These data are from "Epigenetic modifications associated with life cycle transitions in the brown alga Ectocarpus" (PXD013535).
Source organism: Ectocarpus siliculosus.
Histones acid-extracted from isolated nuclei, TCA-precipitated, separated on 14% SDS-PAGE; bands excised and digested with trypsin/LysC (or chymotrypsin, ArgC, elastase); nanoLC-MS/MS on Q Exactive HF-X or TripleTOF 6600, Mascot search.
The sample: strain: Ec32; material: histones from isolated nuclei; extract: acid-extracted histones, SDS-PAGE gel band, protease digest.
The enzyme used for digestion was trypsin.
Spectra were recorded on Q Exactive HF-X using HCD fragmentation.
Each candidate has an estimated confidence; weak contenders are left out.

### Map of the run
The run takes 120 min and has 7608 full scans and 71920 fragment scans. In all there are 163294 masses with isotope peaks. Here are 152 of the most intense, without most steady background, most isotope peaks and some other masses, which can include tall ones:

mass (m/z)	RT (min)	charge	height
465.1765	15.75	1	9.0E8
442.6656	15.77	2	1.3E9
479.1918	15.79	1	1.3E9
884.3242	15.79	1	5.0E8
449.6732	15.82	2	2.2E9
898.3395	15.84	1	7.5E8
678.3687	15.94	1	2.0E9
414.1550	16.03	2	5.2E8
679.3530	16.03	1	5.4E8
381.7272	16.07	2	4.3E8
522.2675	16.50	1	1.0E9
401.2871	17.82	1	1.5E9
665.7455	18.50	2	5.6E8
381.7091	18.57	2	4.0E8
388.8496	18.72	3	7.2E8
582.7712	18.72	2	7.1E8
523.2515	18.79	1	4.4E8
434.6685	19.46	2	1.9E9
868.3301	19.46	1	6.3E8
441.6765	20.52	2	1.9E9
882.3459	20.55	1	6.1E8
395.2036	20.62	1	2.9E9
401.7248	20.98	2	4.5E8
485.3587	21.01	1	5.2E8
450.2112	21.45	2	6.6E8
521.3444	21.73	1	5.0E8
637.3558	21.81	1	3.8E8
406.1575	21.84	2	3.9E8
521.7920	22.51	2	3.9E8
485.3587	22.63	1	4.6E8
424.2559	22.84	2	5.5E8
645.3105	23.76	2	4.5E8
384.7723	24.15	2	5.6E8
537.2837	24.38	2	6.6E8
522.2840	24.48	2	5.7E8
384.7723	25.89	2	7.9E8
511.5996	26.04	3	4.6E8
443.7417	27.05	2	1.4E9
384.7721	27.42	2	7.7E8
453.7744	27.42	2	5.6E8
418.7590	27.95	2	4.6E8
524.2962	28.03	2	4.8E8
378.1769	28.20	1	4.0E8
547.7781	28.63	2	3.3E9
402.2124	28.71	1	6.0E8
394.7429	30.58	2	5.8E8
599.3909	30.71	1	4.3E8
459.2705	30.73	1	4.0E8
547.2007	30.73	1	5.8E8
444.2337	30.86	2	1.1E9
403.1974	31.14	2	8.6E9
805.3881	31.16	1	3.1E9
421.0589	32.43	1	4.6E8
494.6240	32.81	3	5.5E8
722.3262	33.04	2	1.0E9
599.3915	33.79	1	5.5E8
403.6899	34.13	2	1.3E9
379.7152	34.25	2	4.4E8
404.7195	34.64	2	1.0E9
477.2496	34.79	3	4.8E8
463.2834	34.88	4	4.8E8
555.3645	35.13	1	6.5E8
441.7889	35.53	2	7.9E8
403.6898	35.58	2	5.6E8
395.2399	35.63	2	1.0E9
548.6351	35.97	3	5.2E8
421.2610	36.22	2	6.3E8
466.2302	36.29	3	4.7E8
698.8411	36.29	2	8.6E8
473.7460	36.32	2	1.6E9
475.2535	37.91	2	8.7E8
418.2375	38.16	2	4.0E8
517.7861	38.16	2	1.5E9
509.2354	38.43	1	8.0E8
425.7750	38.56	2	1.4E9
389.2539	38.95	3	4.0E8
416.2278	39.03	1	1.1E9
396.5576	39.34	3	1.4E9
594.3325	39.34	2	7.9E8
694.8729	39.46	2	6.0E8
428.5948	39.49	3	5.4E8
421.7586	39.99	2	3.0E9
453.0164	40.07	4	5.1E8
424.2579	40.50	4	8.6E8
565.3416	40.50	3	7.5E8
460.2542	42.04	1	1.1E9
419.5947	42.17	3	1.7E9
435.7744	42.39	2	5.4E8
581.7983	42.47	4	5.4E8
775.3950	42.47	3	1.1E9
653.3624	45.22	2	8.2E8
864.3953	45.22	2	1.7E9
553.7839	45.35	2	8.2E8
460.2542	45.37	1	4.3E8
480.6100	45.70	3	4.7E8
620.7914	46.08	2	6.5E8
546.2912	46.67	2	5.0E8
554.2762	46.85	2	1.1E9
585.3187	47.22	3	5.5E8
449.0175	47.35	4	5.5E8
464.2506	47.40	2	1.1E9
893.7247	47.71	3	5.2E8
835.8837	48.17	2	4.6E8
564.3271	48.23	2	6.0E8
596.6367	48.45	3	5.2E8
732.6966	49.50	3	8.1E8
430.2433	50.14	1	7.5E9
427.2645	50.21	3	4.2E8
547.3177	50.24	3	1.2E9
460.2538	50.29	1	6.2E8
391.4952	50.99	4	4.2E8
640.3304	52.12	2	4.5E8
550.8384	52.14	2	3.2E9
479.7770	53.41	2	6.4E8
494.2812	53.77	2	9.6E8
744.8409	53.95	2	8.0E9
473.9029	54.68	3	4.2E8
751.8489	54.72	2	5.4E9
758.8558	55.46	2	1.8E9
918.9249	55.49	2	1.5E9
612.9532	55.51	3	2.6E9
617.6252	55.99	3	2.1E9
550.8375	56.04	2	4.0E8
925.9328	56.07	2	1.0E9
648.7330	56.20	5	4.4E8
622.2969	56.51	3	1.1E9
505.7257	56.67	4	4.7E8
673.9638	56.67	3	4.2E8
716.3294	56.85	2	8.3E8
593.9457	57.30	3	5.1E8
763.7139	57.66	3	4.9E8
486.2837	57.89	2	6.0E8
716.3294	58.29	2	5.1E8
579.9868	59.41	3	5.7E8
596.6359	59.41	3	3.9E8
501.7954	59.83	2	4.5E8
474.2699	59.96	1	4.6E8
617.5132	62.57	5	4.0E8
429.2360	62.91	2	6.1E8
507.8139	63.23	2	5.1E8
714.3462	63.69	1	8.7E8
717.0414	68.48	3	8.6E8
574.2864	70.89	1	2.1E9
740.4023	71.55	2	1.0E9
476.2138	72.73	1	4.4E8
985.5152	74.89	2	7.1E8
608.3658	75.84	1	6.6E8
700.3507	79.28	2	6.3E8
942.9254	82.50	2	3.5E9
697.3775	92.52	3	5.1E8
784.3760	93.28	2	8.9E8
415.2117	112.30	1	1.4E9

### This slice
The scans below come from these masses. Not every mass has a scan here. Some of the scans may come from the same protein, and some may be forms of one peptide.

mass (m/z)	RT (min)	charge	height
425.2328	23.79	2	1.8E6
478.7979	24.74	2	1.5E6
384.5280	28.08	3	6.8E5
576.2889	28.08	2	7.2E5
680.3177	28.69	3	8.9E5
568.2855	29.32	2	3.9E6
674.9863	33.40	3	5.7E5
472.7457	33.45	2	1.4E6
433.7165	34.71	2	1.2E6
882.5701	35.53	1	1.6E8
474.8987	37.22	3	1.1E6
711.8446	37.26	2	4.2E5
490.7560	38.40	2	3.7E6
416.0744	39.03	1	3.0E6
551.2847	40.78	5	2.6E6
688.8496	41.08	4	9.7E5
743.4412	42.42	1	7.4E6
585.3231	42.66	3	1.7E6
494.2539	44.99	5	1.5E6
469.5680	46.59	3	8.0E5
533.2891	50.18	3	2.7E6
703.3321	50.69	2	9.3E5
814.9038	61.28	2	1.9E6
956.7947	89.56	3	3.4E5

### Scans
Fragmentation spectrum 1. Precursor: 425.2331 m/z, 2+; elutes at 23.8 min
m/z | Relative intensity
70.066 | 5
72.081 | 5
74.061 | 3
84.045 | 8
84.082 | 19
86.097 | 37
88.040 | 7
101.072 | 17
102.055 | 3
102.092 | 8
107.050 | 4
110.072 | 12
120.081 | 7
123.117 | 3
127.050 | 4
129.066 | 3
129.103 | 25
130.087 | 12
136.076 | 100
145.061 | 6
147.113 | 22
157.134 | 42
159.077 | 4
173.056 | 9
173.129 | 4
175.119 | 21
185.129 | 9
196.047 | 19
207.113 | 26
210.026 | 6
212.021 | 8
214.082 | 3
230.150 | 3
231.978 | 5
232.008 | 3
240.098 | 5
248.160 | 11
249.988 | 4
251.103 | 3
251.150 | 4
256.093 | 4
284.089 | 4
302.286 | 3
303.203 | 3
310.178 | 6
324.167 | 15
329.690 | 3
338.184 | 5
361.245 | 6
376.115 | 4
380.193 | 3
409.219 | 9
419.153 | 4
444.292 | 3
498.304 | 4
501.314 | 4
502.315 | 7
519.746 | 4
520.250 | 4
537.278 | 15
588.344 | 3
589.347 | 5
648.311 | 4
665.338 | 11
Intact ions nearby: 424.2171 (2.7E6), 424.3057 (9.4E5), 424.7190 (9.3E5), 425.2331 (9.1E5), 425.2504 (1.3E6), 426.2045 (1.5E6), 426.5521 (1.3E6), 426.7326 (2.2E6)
Best hit: ALQQAYR
Conf.: 98%
Could also be: n/a
Labelled peaks: 84.045: imm(Q-NH3), 86.097: imm(L/I), 101.072: imm(Q), 136.076: imm(Y), 157.134: a2, 175.119: y1, 185.129: b2, 338.184: y2, 409.219: y3, 520.250: y4-NH3, 537.278: y4, 648.311: y5-NH3, 665.338: y5

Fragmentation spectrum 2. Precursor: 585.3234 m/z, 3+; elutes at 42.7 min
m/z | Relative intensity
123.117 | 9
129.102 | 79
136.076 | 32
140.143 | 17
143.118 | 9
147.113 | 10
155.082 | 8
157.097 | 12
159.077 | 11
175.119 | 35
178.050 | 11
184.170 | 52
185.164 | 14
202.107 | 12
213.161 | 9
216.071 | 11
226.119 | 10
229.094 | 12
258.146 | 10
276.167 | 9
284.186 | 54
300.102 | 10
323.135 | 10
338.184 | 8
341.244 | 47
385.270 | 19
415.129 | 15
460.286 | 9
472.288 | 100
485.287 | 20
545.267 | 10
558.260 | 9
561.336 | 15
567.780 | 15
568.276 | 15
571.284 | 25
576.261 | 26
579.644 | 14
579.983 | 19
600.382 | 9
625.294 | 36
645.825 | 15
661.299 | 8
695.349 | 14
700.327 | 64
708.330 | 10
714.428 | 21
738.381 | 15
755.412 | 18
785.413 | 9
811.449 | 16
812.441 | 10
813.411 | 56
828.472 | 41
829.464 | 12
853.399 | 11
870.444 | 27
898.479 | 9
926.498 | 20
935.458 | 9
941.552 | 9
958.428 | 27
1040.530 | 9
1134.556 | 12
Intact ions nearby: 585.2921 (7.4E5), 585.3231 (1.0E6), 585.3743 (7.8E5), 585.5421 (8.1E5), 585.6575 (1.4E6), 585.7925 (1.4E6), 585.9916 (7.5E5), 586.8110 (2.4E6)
Best hit: RAVEDELLNNKPSLR
Conf.: 99%
Could also be: n/a
Labelled peaks: 175.119: y1, 472.288: y4, 571.284: b5, 579.644: parent-NH3+++, 579.983: parent-NH3+++ iso1, 600.382: y5, 700.327: b6, 714.428: y6, 785.413: a7, 811.449: y7-NH3, 813.411: b7, 828.472: y7, 926.498: b8, 941.552: y8, 1040.530: b9

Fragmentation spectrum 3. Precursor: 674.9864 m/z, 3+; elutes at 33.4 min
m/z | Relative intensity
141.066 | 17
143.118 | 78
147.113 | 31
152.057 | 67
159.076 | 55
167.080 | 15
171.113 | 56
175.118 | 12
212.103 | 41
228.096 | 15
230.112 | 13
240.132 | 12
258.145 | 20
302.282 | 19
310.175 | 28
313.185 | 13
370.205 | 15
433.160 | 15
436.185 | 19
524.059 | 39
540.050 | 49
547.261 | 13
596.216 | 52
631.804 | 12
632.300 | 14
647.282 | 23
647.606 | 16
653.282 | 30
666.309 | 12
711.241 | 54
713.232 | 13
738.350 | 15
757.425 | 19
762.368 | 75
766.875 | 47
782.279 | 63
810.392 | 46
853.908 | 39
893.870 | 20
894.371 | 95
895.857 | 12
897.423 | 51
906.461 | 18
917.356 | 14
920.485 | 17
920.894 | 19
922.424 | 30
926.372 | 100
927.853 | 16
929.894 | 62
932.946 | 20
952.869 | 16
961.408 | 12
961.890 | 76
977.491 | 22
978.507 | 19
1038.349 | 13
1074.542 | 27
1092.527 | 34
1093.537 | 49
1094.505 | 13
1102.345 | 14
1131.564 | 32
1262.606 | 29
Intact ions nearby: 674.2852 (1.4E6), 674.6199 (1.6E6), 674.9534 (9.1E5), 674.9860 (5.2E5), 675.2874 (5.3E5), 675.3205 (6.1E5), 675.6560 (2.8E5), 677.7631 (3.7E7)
Best hit: ASASSSGGGVMGPSKPPEEYK
Conf.: 99%
Could also be: n/a
Labelled peaks: 141.066: b2-H2O, 147.113: y1, 159.076: b2, 212.103: b3-H2O, 230.112: b3, 310.175: y2, 313.185: int. PSK, 631.804: y11++, 632.300: y11++ iso1, 738.350: y14++, 762.368: y6, 766.875: y15++, 810.392: y16++, 853.908: y17++, 897.423: y18++, 932.946: y19++, 977.491: y8, 1074.542: y9, 1131.564: y10, 1262.606: y11

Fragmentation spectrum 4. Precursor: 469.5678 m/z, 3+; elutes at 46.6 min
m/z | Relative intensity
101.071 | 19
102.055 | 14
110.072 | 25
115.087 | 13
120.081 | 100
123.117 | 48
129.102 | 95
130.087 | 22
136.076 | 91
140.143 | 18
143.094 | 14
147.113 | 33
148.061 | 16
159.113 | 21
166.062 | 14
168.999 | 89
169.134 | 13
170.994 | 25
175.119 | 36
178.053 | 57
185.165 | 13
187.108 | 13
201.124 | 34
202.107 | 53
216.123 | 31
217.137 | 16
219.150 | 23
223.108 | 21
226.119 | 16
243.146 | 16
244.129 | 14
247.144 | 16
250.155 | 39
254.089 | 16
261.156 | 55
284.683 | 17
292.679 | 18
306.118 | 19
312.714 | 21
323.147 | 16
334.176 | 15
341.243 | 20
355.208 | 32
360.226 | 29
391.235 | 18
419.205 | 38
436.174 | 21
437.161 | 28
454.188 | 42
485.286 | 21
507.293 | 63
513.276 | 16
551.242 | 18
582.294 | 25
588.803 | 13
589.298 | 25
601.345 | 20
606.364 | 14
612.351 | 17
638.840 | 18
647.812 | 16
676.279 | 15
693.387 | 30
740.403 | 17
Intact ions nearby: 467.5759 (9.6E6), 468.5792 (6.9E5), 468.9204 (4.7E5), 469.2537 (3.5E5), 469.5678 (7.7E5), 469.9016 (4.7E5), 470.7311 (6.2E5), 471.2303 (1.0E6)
Best hit: QHGMPYSVFVNK
Conf.: 99%
Could also be: n/a
Labelled peaks: 101.071: a1, 110.072: imm(H), 120.081: imm(F), 129.102: y1-H2O, 130.087: y1-NH3, 136.076: imm(Y), 147.113: y1, 243.146: y2-H2O, 244.129: y2-NH3, 261.156: y2, 306.118: b3-NH3, 323.147: b3, 334.176: int. SVF, 360.226: y3, 436.174: b4-H2O, 437.161: b4-NH3, 454.188: b4, 507.293: y4, 551.242: b5, 606.364: y5, 693.387: y6

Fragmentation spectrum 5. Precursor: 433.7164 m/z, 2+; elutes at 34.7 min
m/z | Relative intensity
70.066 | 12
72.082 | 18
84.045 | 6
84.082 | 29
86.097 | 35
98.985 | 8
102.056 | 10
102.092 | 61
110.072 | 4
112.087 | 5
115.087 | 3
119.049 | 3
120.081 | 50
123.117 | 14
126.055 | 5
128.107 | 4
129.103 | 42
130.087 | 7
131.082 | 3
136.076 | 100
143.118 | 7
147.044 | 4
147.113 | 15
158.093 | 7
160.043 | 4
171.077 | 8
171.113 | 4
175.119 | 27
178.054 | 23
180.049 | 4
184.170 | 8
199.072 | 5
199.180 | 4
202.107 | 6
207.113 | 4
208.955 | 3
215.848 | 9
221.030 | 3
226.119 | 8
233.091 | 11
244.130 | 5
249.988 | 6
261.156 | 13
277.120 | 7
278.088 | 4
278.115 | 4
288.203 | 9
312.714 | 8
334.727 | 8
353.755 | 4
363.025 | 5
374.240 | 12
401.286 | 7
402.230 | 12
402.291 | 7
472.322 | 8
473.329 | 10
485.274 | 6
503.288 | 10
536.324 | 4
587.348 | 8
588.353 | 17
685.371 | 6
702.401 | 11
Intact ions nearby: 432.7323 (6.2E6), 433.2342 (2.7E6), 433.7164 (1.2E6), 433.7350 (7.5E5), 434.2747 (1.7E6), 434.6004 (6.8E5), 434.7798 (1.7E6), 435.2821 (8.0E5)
Best hit: ESFELNK
Conf.: 25%
Could also be: ESFEINK 25%; SFEELNK 20%; something unlisted 30%
Labelled peaks, taking the likeliest candidate: 84.045: imm(E-H2O), 84.082: imm(K-NH3), 86.097: imm(L/I), 102.056: a1, 120.081: imm(F), 129.103: y1-H2O, 130.087: y1-NH3, 147.113: y1, 199.072: b2-H2O, 244.130: y2-NH3, 261.156: y2, 374.240: y3, 485.274: y4-H2O, 503.288: y4

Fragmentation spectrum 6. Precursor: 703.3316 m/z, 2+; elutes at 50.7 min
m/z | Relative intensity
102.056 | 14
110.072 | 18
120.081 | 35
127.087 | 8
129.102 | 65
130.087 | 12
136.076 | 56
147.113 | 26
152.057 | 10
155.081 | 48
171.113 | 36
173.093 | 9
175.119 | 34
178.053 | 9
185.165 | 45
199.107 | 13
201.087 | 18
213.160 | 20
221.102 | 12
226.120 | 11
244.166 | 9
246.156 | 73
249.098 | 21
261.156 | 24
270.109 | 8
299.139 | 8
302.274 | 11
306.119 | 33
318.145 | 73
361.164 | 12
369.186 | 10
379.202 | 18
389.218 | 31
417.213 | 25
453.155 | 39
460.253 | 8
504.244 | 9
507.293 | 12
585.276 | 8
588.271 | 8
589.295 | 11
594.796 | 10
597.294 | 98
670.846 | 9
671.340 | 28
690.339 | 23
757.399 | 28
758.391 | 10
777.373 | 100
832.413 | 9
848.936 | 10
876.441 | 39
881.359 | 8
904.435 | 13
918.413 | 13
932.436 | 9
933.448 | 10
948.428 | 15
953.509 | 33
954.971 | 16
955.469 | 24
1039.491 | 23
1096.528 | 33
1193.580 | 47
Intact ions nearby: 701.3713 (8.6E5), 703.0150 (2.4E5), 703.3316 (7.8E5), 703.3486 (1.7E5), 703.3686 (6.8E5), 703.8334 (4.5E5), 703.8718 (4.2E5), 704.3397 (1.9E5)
Compared with scan 4, the neutral mass is about 1.03 Da lighter. The peaks in common include scan 4's y1, y2 and y4. Moved by the same mass: that scan's b4 to 453.155.
Best hit: [-17.0265]-QHGM[+15.9949]PYSVFVNK
Conf.: 99%
Could also be: n/a
Labelled peaks: 110.072: imm(H), 120.081: imm(F), 129.102: y1-H2O, 130.087: y1-NH3, 136.076: imm(Y), 147.113: y1, 221.102: a2, 249.098: b2, 261.156: y2, 306.119: b3, 453.155: b4, 507.293: y4, 881.359: b8-H2O, 953.509: y8
Probable second peptide in the scan: IVPGYVSTEVDAR, charge 2, m/z 703.37; its peaks: 175.119: y1, 213.160: b2, 246.156: y2, 460.253: y4, 589.295: y5, 690.339: y6, 777.373: y7, 876.441: y8, 1096.528: y10, 1193.580: y11

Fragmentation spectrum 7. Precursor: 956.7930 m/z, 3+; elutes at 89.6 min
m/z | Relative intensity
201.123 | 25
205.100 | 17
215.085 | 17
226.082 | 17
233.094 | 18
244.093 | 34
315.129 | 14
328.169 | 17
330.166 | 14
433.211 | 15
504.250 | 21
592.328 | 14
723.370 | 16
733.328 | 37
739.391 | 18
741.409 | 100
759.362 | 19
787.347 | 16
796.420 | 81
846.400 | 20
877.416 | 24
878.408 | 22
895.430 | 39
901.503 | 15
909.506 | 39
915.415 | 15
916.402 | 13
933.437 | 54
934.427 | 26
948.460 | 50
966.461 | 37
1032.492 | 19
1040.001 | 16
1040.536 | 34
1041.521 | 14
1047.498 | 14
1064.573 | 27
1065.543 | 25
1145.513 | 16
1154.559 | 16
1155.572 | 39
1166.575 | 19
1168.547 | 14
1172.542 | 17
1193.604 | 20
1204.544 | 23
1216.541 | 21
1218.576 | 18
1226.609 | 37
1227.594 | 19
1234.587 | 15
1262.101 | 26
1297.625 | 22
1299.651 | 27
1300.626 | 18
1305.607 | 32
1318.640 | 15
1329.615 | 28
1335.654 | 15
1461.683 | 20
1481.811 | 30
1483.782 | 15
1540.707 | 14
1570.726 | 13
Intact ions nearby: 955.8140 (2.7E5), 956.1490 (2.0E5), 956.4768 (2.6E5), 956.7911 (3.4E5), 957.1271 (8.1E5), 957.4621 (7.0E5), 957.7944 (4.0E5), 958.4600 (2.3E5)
Best hit: MTISEEVDQVFKGVTGDVSINDAGNSR
Conf.: 99%
Could also be: n/a
Labelled peaks: 205.100: a2, 215.085: b2-H2O, 233.094: b2, 244.093: int. DAG, 328.169: b3-H2O, 330.166: int. ISE, 433.211: b4, 504.250: y5, 733.328: y7, 846.400: y8, 915.415: y9-H2O, 916.402: y9-NH3, 933.437: y9, 1032.492: y10, 1040.001: y20++, 1204.544: y12, 1218.576: b23++, 1262.101: y24++, 1305.607: y13, 1318.640: y25++, 1461.683: y15

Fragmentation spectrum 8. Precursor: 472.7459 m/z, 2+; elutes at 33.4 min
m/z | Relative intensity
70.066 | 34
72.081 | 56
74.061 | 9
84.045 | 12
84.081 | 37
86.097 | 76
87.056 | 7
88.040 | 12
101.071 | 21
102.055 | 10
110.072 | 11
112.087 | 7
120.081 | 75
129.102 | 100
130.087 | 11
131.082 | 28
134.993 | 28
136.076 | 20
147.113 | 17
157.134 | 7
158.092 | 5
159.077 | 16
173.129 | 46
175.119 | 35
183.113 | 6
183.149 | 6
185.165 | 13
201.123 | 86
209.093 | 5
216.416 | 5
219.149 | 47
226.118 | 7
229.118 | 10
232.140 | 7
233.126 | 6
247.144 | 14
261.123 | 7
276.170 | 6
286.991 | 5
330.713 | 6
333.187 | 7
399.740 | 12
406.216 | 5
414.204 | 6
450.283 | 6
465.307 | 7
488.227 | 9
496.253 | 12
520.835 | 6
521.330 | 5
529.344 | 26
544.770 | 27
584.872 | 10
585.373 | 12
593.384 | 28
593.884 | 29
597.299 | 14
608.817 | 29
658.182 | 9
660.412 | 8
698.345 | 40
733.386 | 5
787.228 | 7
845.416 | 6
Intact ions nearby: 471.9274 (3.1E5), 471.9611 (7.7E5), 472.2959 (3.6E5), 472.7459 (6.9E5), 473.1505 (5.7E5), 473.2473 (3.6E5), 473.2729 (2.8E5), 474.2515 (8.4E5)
Best hit: VFTTYASR
Conf.: 95%
Could also be: n/a
Labelled peaks: 72.081: imm(V), 74.061: imm(T), 112.087: imm(R-NH3), 120.081: imm(F), 136.076: imm(Y), 158.092: y1-NH3, 175.119: y1, 219.149: a2, 247.144: b2, 333.187: y3, 414.204: y7-H2O++, 496.253: y4, 597.299: y5, 698.345: y6, 845.416: y7

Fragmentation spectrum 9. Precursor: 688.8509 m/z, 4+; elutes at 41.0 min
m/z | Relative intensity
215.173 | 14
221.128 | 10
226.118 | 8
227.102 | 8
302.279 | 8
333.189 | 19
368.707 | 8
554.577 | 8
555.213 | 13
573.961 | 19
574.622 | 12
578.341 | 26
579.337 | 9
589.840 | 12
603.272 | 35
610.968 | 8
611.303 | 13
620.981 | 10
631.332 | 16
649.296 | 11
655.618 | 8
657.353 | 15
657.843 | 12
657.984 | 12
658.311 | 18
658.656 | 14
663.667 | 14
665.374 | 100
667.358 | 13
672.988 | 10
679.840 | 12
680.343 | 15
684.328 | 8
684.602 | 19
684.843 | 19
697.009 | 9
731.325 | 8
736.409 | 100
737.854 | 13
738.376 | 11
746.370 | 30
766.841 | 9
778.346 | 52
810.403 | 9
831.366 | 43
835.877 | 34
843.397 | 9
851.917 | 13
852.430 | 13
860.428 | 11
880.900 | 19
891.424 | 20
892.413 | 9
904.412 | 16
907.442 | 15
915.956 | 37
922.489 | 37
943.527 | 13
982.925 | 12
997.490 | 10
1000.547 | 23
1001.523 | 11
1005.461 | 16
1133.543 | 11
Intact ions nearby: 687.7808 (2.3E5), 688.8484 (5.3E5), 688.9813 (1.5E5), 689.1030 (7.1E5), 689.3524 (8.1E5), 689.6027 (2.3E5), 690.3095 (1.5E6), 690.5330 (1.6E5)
Best hit: ERESFELNKKPETNQWASGAFKR
Conf.: 99%
Could also be: n/a
Labelled peaks: 227.102: int. PE, 333.189: y6++, 368.707: y7++, 578.341: y5, 610.968: b15+++, 611.303: b15+++ iso1, 631.332: b10++, 649.296: b5, 665.374: y6, 672.988: b16+++, 684.602: parent-NH3++++, 736.409: y7, 737.854: y13-NH3++, 746.370: y13++, 778.346: b6, 810.403: y14++, 843.397: b14-NH3++, 851.917: b14++, 891.424: b7, 907.442: b15-NH3++, 915.956: b15++, 922.489: y8, 1005.461: b8, 1133.543: b9

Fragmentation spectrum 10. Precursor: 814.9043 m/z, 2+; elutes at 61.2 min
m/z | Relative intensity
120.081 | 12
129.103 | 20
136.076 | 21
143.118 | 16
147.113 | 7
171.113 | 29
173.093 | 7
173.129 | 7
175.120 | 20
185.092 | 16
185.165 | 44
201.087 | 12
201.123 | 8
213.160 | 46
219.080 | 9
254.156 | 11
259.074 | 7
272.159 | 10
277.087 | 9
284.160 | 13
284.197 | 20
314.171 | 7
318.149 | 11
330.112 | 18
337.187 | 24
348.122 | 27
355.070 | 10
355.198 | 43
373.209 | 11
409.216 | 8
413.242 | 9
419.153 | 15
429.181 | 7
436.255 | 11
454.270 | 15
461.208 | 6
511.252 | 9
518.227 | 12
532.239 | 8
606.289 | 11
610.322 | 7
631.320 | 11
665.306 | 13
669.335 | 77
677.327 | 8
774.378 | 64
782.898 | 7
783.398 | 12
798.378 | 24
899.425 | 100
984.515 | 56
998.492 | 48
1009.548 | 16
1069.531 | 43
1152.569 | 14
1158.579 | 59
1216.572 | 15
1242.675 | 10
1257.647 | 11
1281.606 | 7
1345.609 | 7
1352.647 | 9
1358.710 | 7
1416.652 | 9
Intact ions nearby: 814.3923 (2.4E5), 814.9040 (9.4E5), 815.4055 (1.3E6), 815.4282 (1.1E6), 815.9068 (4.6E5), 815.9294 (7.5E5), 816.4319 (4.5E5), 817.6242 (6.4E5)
Best hit: VLAEM[+15.9949]AVTEPYSFR
Conf.: 99%
Could also be: n/a
Labelled peaks: 120.081: imm(F), 136.076: imm(Y), 143.118: int. AV-CO, 171.113: int. AV, 173.093: int. AE-CO, 173.129: int. VT-CO, 175.120: y1, 185.165: a2, 201.087: int. AE, 201.123: int. VT, 213.160: b2, 219.080: int. M[+15.9949]A, 259.074: int. EM[+15.9949]-H2O, 272.159: int. AVT, 277.087: int. EM[+15.9949], 284.197: b3, 314.171: int. LAE, 318.149: int. M[+15.9949]AV, 330.112: int. AEM[+15.9949]-H2O, 348.122: int. AEM[+15.9949], 409.216: y3, 413.242: b4, 461.208: int. LAEM[+15.9949], 631.320: b6, 669.335: y5, 798.378: y6, 899.425: y7, 998.492: y8, 1069.531: y9, 1152.569: y10-CH4SO, 1216.572: y10, 1281.606: y11-CH4SO, 1345.609: y11, 1352.647: y12-CH4SO, 1416.652: y12

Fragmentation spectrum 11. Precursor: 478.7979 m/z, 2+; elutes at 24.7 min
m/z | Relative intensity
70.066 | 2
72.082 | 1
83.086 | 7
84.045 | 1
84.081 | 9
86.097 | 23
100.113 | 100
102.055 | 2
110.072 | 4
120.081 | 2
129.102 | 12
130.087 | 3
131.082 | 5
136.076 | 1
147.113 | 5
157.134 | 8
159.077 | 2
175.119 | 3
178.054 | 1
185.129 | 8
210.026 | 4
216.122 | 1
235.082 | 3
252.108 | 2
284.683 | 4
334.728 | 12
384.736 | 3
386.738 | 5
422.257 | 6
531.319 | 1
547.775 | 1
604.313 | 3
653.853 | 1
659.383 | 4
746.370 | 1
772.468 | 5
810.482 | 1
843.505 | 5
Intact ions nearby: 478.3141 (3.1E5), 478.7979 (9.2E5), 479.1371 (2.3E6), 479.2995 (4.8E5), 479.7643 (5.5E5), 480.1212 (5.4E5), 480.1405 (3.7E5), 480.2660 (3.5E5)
Best hit: IAIQRVEK
Conf.: 98%
Could also be: n/a
Labelled peaks: 72.082: imm(V), 84.045: imm(E-H2O), 84.081: imm(K-NH3), 86.097: imm(L/I), 102.055: imm(E), 129.102: y1-H2O, 130.087: y1-NH3, 147.113: y1, 157.134: a2, 185.129: b2, 386.738: y6++, 422.257: y7++, 659.383: y5, 772.468: y6, 810.482: b7, 843.505: y7

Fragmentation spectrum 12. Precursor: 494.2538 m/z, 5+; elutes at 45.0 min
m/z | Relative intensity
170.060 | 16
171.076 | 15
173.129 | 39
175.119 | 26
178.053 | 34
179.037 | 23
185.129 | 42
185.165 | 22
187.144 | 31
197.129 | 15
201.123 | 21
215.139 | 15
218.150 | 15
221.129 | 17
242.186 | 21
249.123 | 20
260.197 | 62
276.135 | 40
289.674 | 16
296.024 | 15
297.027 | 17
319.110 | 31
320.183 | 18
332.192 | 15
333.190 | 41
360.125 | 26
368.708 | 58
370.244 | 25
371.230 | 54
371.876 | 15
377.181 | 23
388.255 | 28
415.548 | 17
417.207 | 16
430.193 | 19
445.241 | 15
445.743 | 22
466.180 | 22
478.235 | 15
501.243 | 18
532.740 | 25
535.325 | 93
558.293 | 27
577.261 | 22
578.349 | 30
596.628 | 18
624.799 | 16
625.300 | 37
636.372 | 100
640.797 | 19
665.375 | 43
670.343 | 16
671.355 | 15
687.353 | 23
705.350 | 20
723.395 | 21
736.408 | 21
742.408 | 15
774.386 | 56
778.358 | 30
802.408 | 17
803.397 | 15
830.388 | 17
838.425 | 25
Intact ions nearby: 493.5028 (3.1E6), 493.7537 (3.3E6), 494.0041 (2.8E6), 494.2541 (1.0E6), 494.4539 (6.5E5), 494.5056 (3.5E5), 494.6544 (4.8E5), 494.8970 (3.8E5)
Compared with scan 9, this peptide measures about 285.14 Da lighter. Shared peaks include that scan's y6, y6++, y7 and y7++.
Best hit: ESFELNKKPETNQWASGAFKR
Conf.: 60%
Could also be: something unlisted 40%
Labelled peaks: 175.119: y1, 289.674: y5++, 333.190: y6++, 368.708: y7++, 665.375: y6, 736.408: y7

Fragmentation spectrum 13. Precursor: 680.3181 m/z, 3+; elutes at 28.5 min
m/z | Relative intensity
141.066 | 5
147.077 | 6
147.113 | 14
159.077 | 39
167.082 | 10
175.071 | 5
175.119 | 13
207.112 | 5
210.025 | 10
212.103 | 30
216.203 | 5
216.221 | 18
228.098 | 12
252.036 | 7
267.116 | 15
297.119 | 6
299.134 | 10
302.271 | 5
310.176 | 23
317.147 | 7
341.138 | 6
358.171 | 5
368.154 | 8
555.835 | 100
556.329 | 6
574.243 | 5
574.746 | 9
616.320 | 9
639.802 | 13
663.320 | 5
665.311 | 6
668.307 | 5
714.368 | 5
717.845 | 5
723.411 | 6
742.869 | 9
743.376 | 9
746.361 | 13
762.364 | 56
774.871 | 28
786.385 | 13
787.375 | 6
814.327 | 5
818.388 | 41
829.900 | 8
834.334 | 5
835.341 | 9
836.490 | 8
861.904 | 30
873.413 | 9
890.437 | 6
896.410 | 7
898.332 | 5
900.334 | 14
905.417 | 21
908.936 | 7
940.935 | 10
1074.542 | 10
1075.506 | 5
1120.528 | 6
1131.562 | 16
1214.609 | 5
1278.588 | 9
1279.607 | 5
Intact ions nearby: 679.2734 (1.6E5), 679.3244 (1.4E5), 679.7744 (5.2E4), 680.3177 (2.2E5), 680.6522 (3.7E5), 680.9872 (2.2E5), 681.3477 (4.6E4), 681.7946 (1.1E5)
Compared with scan 3, this peptide measures about 16.00 Da heavier. Recurring here: scan 3's b2, y1, y2, y6, y9 and y10. Shifted by that mass, divided by the ion's charge: that scan's y11 to 1278.588, y11++ to 639.802, y14++ to 746.361, y15++ to 774.871, y16++ to 818.388.
Best hit: ASASSSGGGVM[+15.9949]GPSKPPEEYK
Conf.: 99%
Could also be: n/a
Labelled peaks: 141.066: b2-H2O, 147.077: y2-NH3++, 147.113: y1, 159.077: b2, 175.071: int. SS, 212.103: b3-H2O, 299.134: b4-H2O, 310.176: y2, 317.147: b4, 639.802: y11++, 665.311: y5, 717.845: y13++, 742.869: y15-CH4SO++, 743.376: y15-CH4SO++ iso1, 746.361: y14++, 762.364: y6, 774.871: y15++, 786.385: y16-CH4SO++, 818.388: y16++, 829.900: y17-CH4SO++, 861.904: y17++, 873.413: y18-CH4SO++, 896.410: y18-H2O++, 905.417: y18++, 908.936: y19-CH4SO++, 940.935: y19++, 1074.542: y9, 1131.562: y10, 1214.609: y11-CH4SO, 1278.588: y11

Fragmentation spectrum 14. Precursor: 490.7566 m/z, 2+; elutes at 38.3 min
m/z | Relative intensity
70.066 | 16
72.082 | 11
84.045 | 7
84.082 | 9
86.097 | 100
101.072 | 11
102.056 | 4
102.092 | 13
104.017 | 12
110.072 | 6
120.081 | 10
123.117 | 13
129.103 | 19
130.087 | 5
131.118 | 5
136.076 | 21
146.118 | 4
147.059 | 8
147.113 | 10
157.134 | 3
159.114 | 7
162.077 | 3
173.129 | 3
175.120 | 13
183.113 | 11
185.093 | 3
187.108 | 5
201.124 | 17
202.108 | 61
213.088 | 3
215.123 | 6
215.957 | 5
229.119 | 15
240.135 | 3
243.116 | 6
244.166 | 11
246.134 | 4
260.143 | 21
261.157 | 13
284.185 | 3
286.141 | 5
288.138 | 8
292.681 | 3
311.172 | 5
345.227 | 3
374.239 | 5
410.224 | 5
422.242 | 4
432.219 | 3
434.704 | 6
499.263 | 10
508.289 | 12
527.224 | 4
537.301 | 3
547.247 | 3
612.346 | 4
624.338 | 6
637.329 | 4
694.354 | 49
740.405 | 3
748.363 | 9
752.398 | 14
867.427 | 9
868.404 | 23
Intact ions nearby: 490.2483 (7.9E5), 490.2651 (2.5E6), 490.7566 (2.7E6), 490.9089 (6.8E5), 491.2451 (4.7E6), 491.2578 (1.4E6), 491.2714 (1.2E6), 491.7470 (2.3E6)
Best hit: LDGASYLNK
Conf.: 99%
Could also be: n/a
Labelled peaks: 84.082: imm(K-NH3), 86.097: imm(L/I), 129.103: y1-H2O, 130.087: y1-NH3, 136.076: imm(Y), 147.113: y1, 201.124: a2, 229.119: b2, 261.157: y2, 286.141: b3, 374.239: y3, 537.301: y4, 624.338: y5, 752.398: y7, 867.427: y8

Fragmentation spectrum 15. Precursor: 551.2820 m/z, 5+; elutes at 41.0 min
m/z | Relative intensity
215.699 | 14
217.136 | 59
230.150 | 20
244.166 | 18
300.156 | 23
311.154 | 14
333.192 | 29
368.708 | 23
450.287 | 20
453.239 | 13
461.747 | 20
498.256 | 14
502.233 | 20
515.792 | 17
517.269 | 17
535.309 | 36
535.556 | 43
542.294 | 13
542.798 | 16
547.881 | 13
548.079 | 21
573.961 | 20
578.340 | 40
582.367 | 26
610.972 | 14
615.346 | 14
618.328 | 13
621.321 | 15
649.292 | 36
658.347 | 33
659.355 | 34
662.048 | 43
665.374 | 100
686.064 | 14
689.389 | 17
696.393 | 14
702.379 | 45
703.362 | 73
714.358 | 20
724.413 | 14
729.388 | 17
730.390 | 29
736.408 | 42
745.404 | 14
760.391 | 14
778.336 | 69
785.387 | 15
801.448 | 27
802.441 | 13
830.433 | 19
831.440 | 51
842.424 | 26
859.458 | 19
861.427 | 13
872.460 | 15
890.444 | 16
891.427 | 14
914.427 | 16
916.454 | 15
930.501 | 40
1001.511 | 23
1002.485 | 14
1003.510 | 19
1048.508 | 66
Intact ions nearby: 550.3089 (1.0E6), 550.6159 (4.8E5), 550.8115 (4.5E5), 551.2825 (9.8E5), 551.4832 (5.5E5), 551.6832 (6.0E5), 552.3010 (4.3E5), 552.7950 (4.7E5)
The same neutral mass as scan 9, at another charge and at about the same time. Recurring here: scan 9's b6, b7, b15+++, y5, y6, y6++, y7 and y7++.
Best hit: ERESFELNKKPETNQWASGAFKR
Conf.: 90%
Could also be: n/a
Labelled peaks: 333.192: y6++, 368.708: y7++, 450.287: y3, 453.239: y8-NH3++, 461.747: y8++, 502.233: b4, 517.269: y9-NH3++, 547.881: parent-NH3^5, 548.079: parent-NH3^5 iso1, 578.340: y5, 610.972: b15+++, 621.321: y16+++, 649.292: b5, 665.374: y6, 736.408: y7, 778.336: b6, 891.427: b7

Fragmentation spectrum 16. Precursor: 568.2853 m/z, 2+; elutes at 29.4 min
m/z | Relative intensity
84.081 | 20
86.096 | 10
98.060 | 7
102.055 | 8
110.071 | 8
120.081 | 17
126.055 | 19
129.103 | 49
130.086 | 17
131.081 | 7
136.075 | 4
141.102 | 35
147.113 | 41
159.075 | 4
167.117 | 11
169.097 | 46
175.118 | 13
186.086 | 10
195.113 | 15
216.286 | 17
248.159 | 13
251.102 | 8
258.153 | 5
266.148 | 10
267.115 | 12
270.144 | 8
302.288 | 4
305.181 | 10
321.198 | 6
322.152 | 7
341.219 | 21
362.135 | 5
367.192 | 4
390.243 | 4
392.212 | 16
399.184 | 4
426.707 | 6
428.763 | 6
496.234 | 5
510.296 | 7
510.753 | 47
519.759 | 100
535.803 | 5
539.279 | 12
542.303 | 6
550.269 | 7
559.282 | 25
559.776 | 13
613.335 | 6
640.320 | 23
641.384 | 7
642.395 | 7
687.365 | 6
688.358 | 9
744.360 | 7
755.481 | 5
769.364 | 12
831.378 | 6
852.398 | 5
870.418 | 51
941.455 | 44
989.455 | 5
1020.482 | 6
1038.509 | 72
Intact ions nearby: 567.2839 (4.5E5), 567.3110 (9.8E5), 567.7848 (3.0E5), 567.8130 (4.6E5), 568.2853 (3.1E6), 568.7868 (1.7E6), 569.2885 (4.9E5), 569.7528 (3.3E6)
Best hit: PPATETFSGTK
Conf.: 99%
Could also be: n/a
Labelled peaks: 84.081: imm(K-NH3), 102.055: imm(E), 120.081: imm(F), 129.103: y1-H2O, 130.086: y1-NH3, 131.081: int. GT-CO, 141.102: int. PA-CO, 147.113: y1, 159.075: int. GT, 167.117: a2, 169.097: int. PA, 195.113: b2, 248.159: y2, 266.148: b3, 270.144: y5++, 305.181: y3, 367.192: b4, 392.212: y4, 399.184: int. PATE, 426.707: y8-H2O++, 496.234: b5, 510.753: y10-H2O++, 519.759: y10++, 539.279: y5, 559.282: parent-H2O++, 559.776: parent-NH3++, 640.320: y6, 744.360: b7, 769.364: y7, 831.378: b8, 852.398: y8-H2O, 870.418: y8, 941.455: y9, 989.455: b10, 1020.482: y10-H2O, 1038.509: y10

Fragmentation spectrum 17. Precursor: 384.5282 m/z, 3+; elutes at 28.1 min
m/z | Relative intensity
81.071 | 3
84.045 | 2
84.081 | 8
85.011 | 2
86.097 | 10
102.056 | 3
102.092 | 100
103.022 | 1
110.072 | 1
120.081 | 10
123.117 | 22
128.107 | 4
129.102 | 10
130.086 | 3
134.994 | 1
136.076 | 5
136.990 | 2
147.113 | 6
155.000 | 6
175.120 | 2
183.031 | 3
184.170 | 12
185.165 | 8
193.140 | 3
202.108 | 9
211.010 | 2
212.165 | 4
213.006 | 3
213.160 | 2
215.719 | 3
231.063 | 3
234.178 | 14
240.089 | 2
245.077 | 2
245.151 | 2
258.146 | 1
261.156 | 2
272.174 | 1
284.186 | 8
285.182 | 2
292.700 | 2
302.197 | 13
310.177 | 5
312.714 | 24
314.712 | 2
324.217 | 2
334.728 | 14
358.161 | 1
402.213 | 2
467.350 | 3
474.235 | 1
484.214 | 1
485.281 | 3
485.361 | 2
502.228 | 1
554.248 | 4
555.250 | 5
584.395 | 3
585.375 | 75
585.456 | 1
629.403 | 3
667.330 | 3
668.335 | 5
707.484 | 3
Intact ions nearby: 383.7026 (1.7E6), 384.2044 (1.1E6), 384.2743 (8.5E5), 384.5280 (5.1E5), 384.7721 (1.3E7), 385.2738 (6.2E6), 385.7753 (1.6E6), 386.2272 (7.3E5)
Best hit: ERESFELNK
Conf.: 90%
Could also be: n/a
Labelled peaks: 84.045: imm(E-H2O), 84.081: imm(K-NH3), 86.097: imm(L/I), 102.056: a1, 120.081: imm(F), 129.102: y1-H2O, 130.086: y1-NH3, 147.113: y1, 261.156: y2, 484.214: b4-H2O, 485.281: y4-H2O, 502.228: b4

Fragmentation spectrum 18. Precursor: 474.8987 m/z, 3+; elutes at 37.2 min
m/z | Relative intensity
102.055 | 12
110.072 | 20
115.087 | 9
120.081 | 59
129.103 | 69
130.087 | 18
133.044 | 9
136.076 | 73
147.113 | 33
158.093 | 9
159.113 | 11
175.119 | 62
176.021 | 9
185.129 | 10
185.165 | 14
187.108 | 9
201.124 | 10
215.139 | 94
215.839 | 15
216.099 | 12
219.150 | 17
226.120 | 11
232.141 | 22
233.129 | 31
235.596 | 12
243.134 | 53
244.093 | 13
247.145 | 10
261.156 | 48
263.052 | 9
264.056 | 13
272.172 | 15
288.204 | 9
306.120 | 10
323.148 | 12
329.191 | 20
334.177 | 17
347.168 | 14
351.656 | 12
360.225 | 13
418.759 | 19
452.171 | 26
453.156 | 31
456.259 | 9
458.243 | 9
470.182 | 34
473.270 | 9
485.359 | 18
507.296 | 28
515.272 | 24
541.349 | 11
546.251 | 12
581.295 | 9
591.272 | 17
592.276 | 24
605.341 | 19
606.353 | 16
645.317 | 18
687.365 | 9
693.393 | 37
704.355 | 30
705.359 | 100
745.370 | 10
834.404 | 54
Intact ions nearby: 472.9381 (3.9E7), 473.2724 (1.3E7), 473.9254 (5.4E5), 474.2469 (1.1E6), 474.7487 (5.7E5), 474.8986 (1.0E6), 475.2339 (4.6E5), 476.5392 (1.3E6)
Against scan 4, the neutral mass is about 15.99 Da heavier. The peaks in common include that scan's b3, y1, y2, y3, y4, y5 and y6. Shifted by that mass: that scan's b4 to 470.182.
Best hit: QHGM[+15.9949]PYSVFVNK
Conf.: 99%
Could also be: n/a
Labelled peaks: 110.072: imm(H), 120.081: imm(F), 129.103: y1-H2O, 130.087: y1-NH3, 136.076: imm(Y), 147.113: y1, 235.596: b4++, 261.156: y2, 306.120: b3-NH3, 323.148: b3, 334.177: int. SVF, 360.225: y3, 452.171: b4-H2O, 453.156: b4-NH3, 470.182: b4, 507.296: y4, 606.353: y5, 693.393: y6

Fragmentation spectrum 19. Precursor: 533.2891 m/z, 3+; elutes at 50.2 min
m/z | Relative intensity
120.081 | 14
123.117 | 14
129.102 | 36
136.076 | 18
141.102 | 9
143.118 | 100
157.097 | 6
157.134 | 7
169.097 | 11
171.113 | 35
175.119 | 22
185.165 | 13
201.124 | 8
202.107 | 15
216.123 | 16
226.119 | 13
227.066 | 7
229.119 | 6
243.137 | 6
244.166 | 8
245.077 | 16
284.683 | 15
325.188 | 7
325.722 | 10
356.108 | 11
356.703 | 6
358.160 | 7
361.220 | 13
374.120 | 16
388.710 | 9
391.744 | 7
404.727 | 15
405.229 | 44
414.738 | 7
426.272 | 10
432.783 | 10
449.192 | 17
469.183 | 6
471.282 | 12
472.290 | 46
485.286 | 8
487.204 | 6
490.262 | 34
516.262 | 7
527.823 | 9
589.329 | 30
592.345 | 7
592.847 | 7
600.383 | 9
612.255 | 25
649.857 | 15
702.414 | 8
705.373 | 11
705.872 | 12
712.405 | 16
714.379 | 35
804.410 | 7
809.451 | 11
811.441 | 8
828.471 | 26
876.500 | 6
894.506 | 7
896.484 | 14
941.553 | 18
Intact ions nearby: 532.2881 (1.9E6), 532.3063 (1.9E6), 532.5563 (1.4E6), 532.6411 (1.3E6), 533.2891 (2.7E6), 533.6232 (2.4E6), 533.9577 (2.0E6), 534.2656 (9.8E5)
Compared with scan 2, this peptide measures about 156.10 Da lighter. The peaks in common include scan 2's y1, y4, y5, y7 and y8.
Best hit: AVEDELLNNKPSLR
Conf.: 99%
Could also be: n/a
Labelled peaks: 143.118: a2, 171.113: b2, 175.119: y1, 356.108: int. EDE-H2O, 358.160: int. DEL, 374.120: int. EDE, 414.738: y7++, 426.272: int. KPSL, 471.282: y8++, 472.290: y4, 487.204: int. EDEL, 527.823: y9++, 592.345: y10++, 592.847: y10++ iso1, 600.383: y5, 649.857: y11++, 705.373: y12-H2O++, 705.872: y12-NH3++, 714.379: y12++, 811.441: y7-NH3, 828.471: y7, 941.553: y8

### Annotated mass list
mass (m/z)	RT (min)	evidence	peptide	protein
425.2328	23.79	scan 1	ALQQAYR	50S ribosomal protein L20 (D7G284)
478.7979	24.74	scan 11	IAIQRVEK	50S ribosomal protein L20 (D7G284)
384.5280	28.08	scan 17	ERESFELNK	Uncharacterized protein (D8LSP4)
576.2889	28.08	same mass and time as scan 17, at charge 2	ERESFELNK	Uncharacterized protein (D8LSP4)
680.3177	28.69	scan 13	ASASSSGGGVM[+15.9949]GPSKPPEEYK	Uncharacterized protein (D8LSP4)
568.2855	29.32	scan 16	PPATETFSGTK	glucose-6-phosphate 1-epimerase (D7FQL5)
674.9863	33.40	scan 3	ASASSSGGGVMGPSKPPEEYK	Uncharacterized protein (D8LSP4)
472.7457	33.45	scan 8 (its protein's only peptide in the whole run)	VFTTYASR	Small ubiquitin-like modifier (D7FVD5) (rests on one peptide)
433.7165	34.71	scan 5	ESFELNK (only a guess)	Uncharacterized protein (D8LSP4), if the peptide is right
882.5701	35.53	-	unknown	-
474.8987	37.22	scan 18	QHGM[+15.9949]PYSVFVNK	50S ribosomal protein L20 (D7G284)
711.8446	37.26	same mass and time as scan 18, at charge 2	QHGM[+15.9949]PYSVFVNK	50S ribosomal protein L20 (D7G284)
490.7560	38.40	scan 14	LDGASYLNK	glucose-6-phosphate 1-epimerase (D7FQL5)
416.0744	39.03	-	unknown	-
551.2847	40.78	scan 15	ERESFELNKKPETNQWASGAFKR	Uncharacterized protein (D8LSP4)
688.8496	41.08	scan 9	ERESFELNKKPETNQWASGAFKR	Uncharacterized protein (D8LSP4)
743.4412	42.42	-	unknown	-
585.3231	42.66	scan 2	RAVEDELLNNKPSLR	Uncharacterized Protein (D8LJU3)
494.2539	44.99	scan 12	ESFELNKKPETNQWASGAFKR (uncertain)	Uncharacterized protein (D8LSP4), if the peptide is right
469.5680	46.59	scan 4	QHGMPYSVFVNK	50S ribosomal protein L20 (D7G284)
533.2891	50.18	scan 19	AVEDELLNNKPSLR	Uncharacterized Protein (D8LJU3)
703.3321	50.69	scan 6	[-17.0265]-QHGM[+15.9949]PYSVFVNK	50S ribosomal protein L20 (D7G284)
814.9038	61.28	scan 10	VLAEM[+15.9949]AVTEPYSFR	50S ribosomal protein L20 (D7G284)
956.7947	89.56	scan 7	MTISEEVDQVFKGVTGDVSINDAGNSR	glucose-6-phosphate 1-epimerase (D7FQL5)

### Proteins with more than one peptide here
- Scans 1, 4, 6, 10, 11 and 18: 4 peptides of 50S ribosomal protein L20 (Esi_0047_0056, D7G284). These scans cover residues 28-42, 65-76 and 88-101 of its 115 residues.
- Scans 2 and 19: 2 peptides of Uncharacterized Protein (Esi_0271_0039, D8LJU3). These scans cover residues 181-195 of its 285 residues.
- Scans 3, 9, 13, 15 and 17: 3 peptides of Uncharacterized protein (Esi_0076_0029, D8LSP4). These scans cover residues 42-62 and 65-87 of its 143 residues. Scans 5 and 12 may belong here too.
- Scans 7, 14 and 16: 3 peptides of glucose-6-phosphate 1-epimerase (Esi_0203_0052, D7FQL5). These scans cover residues 204-212 and 216-253 of its 310 residues.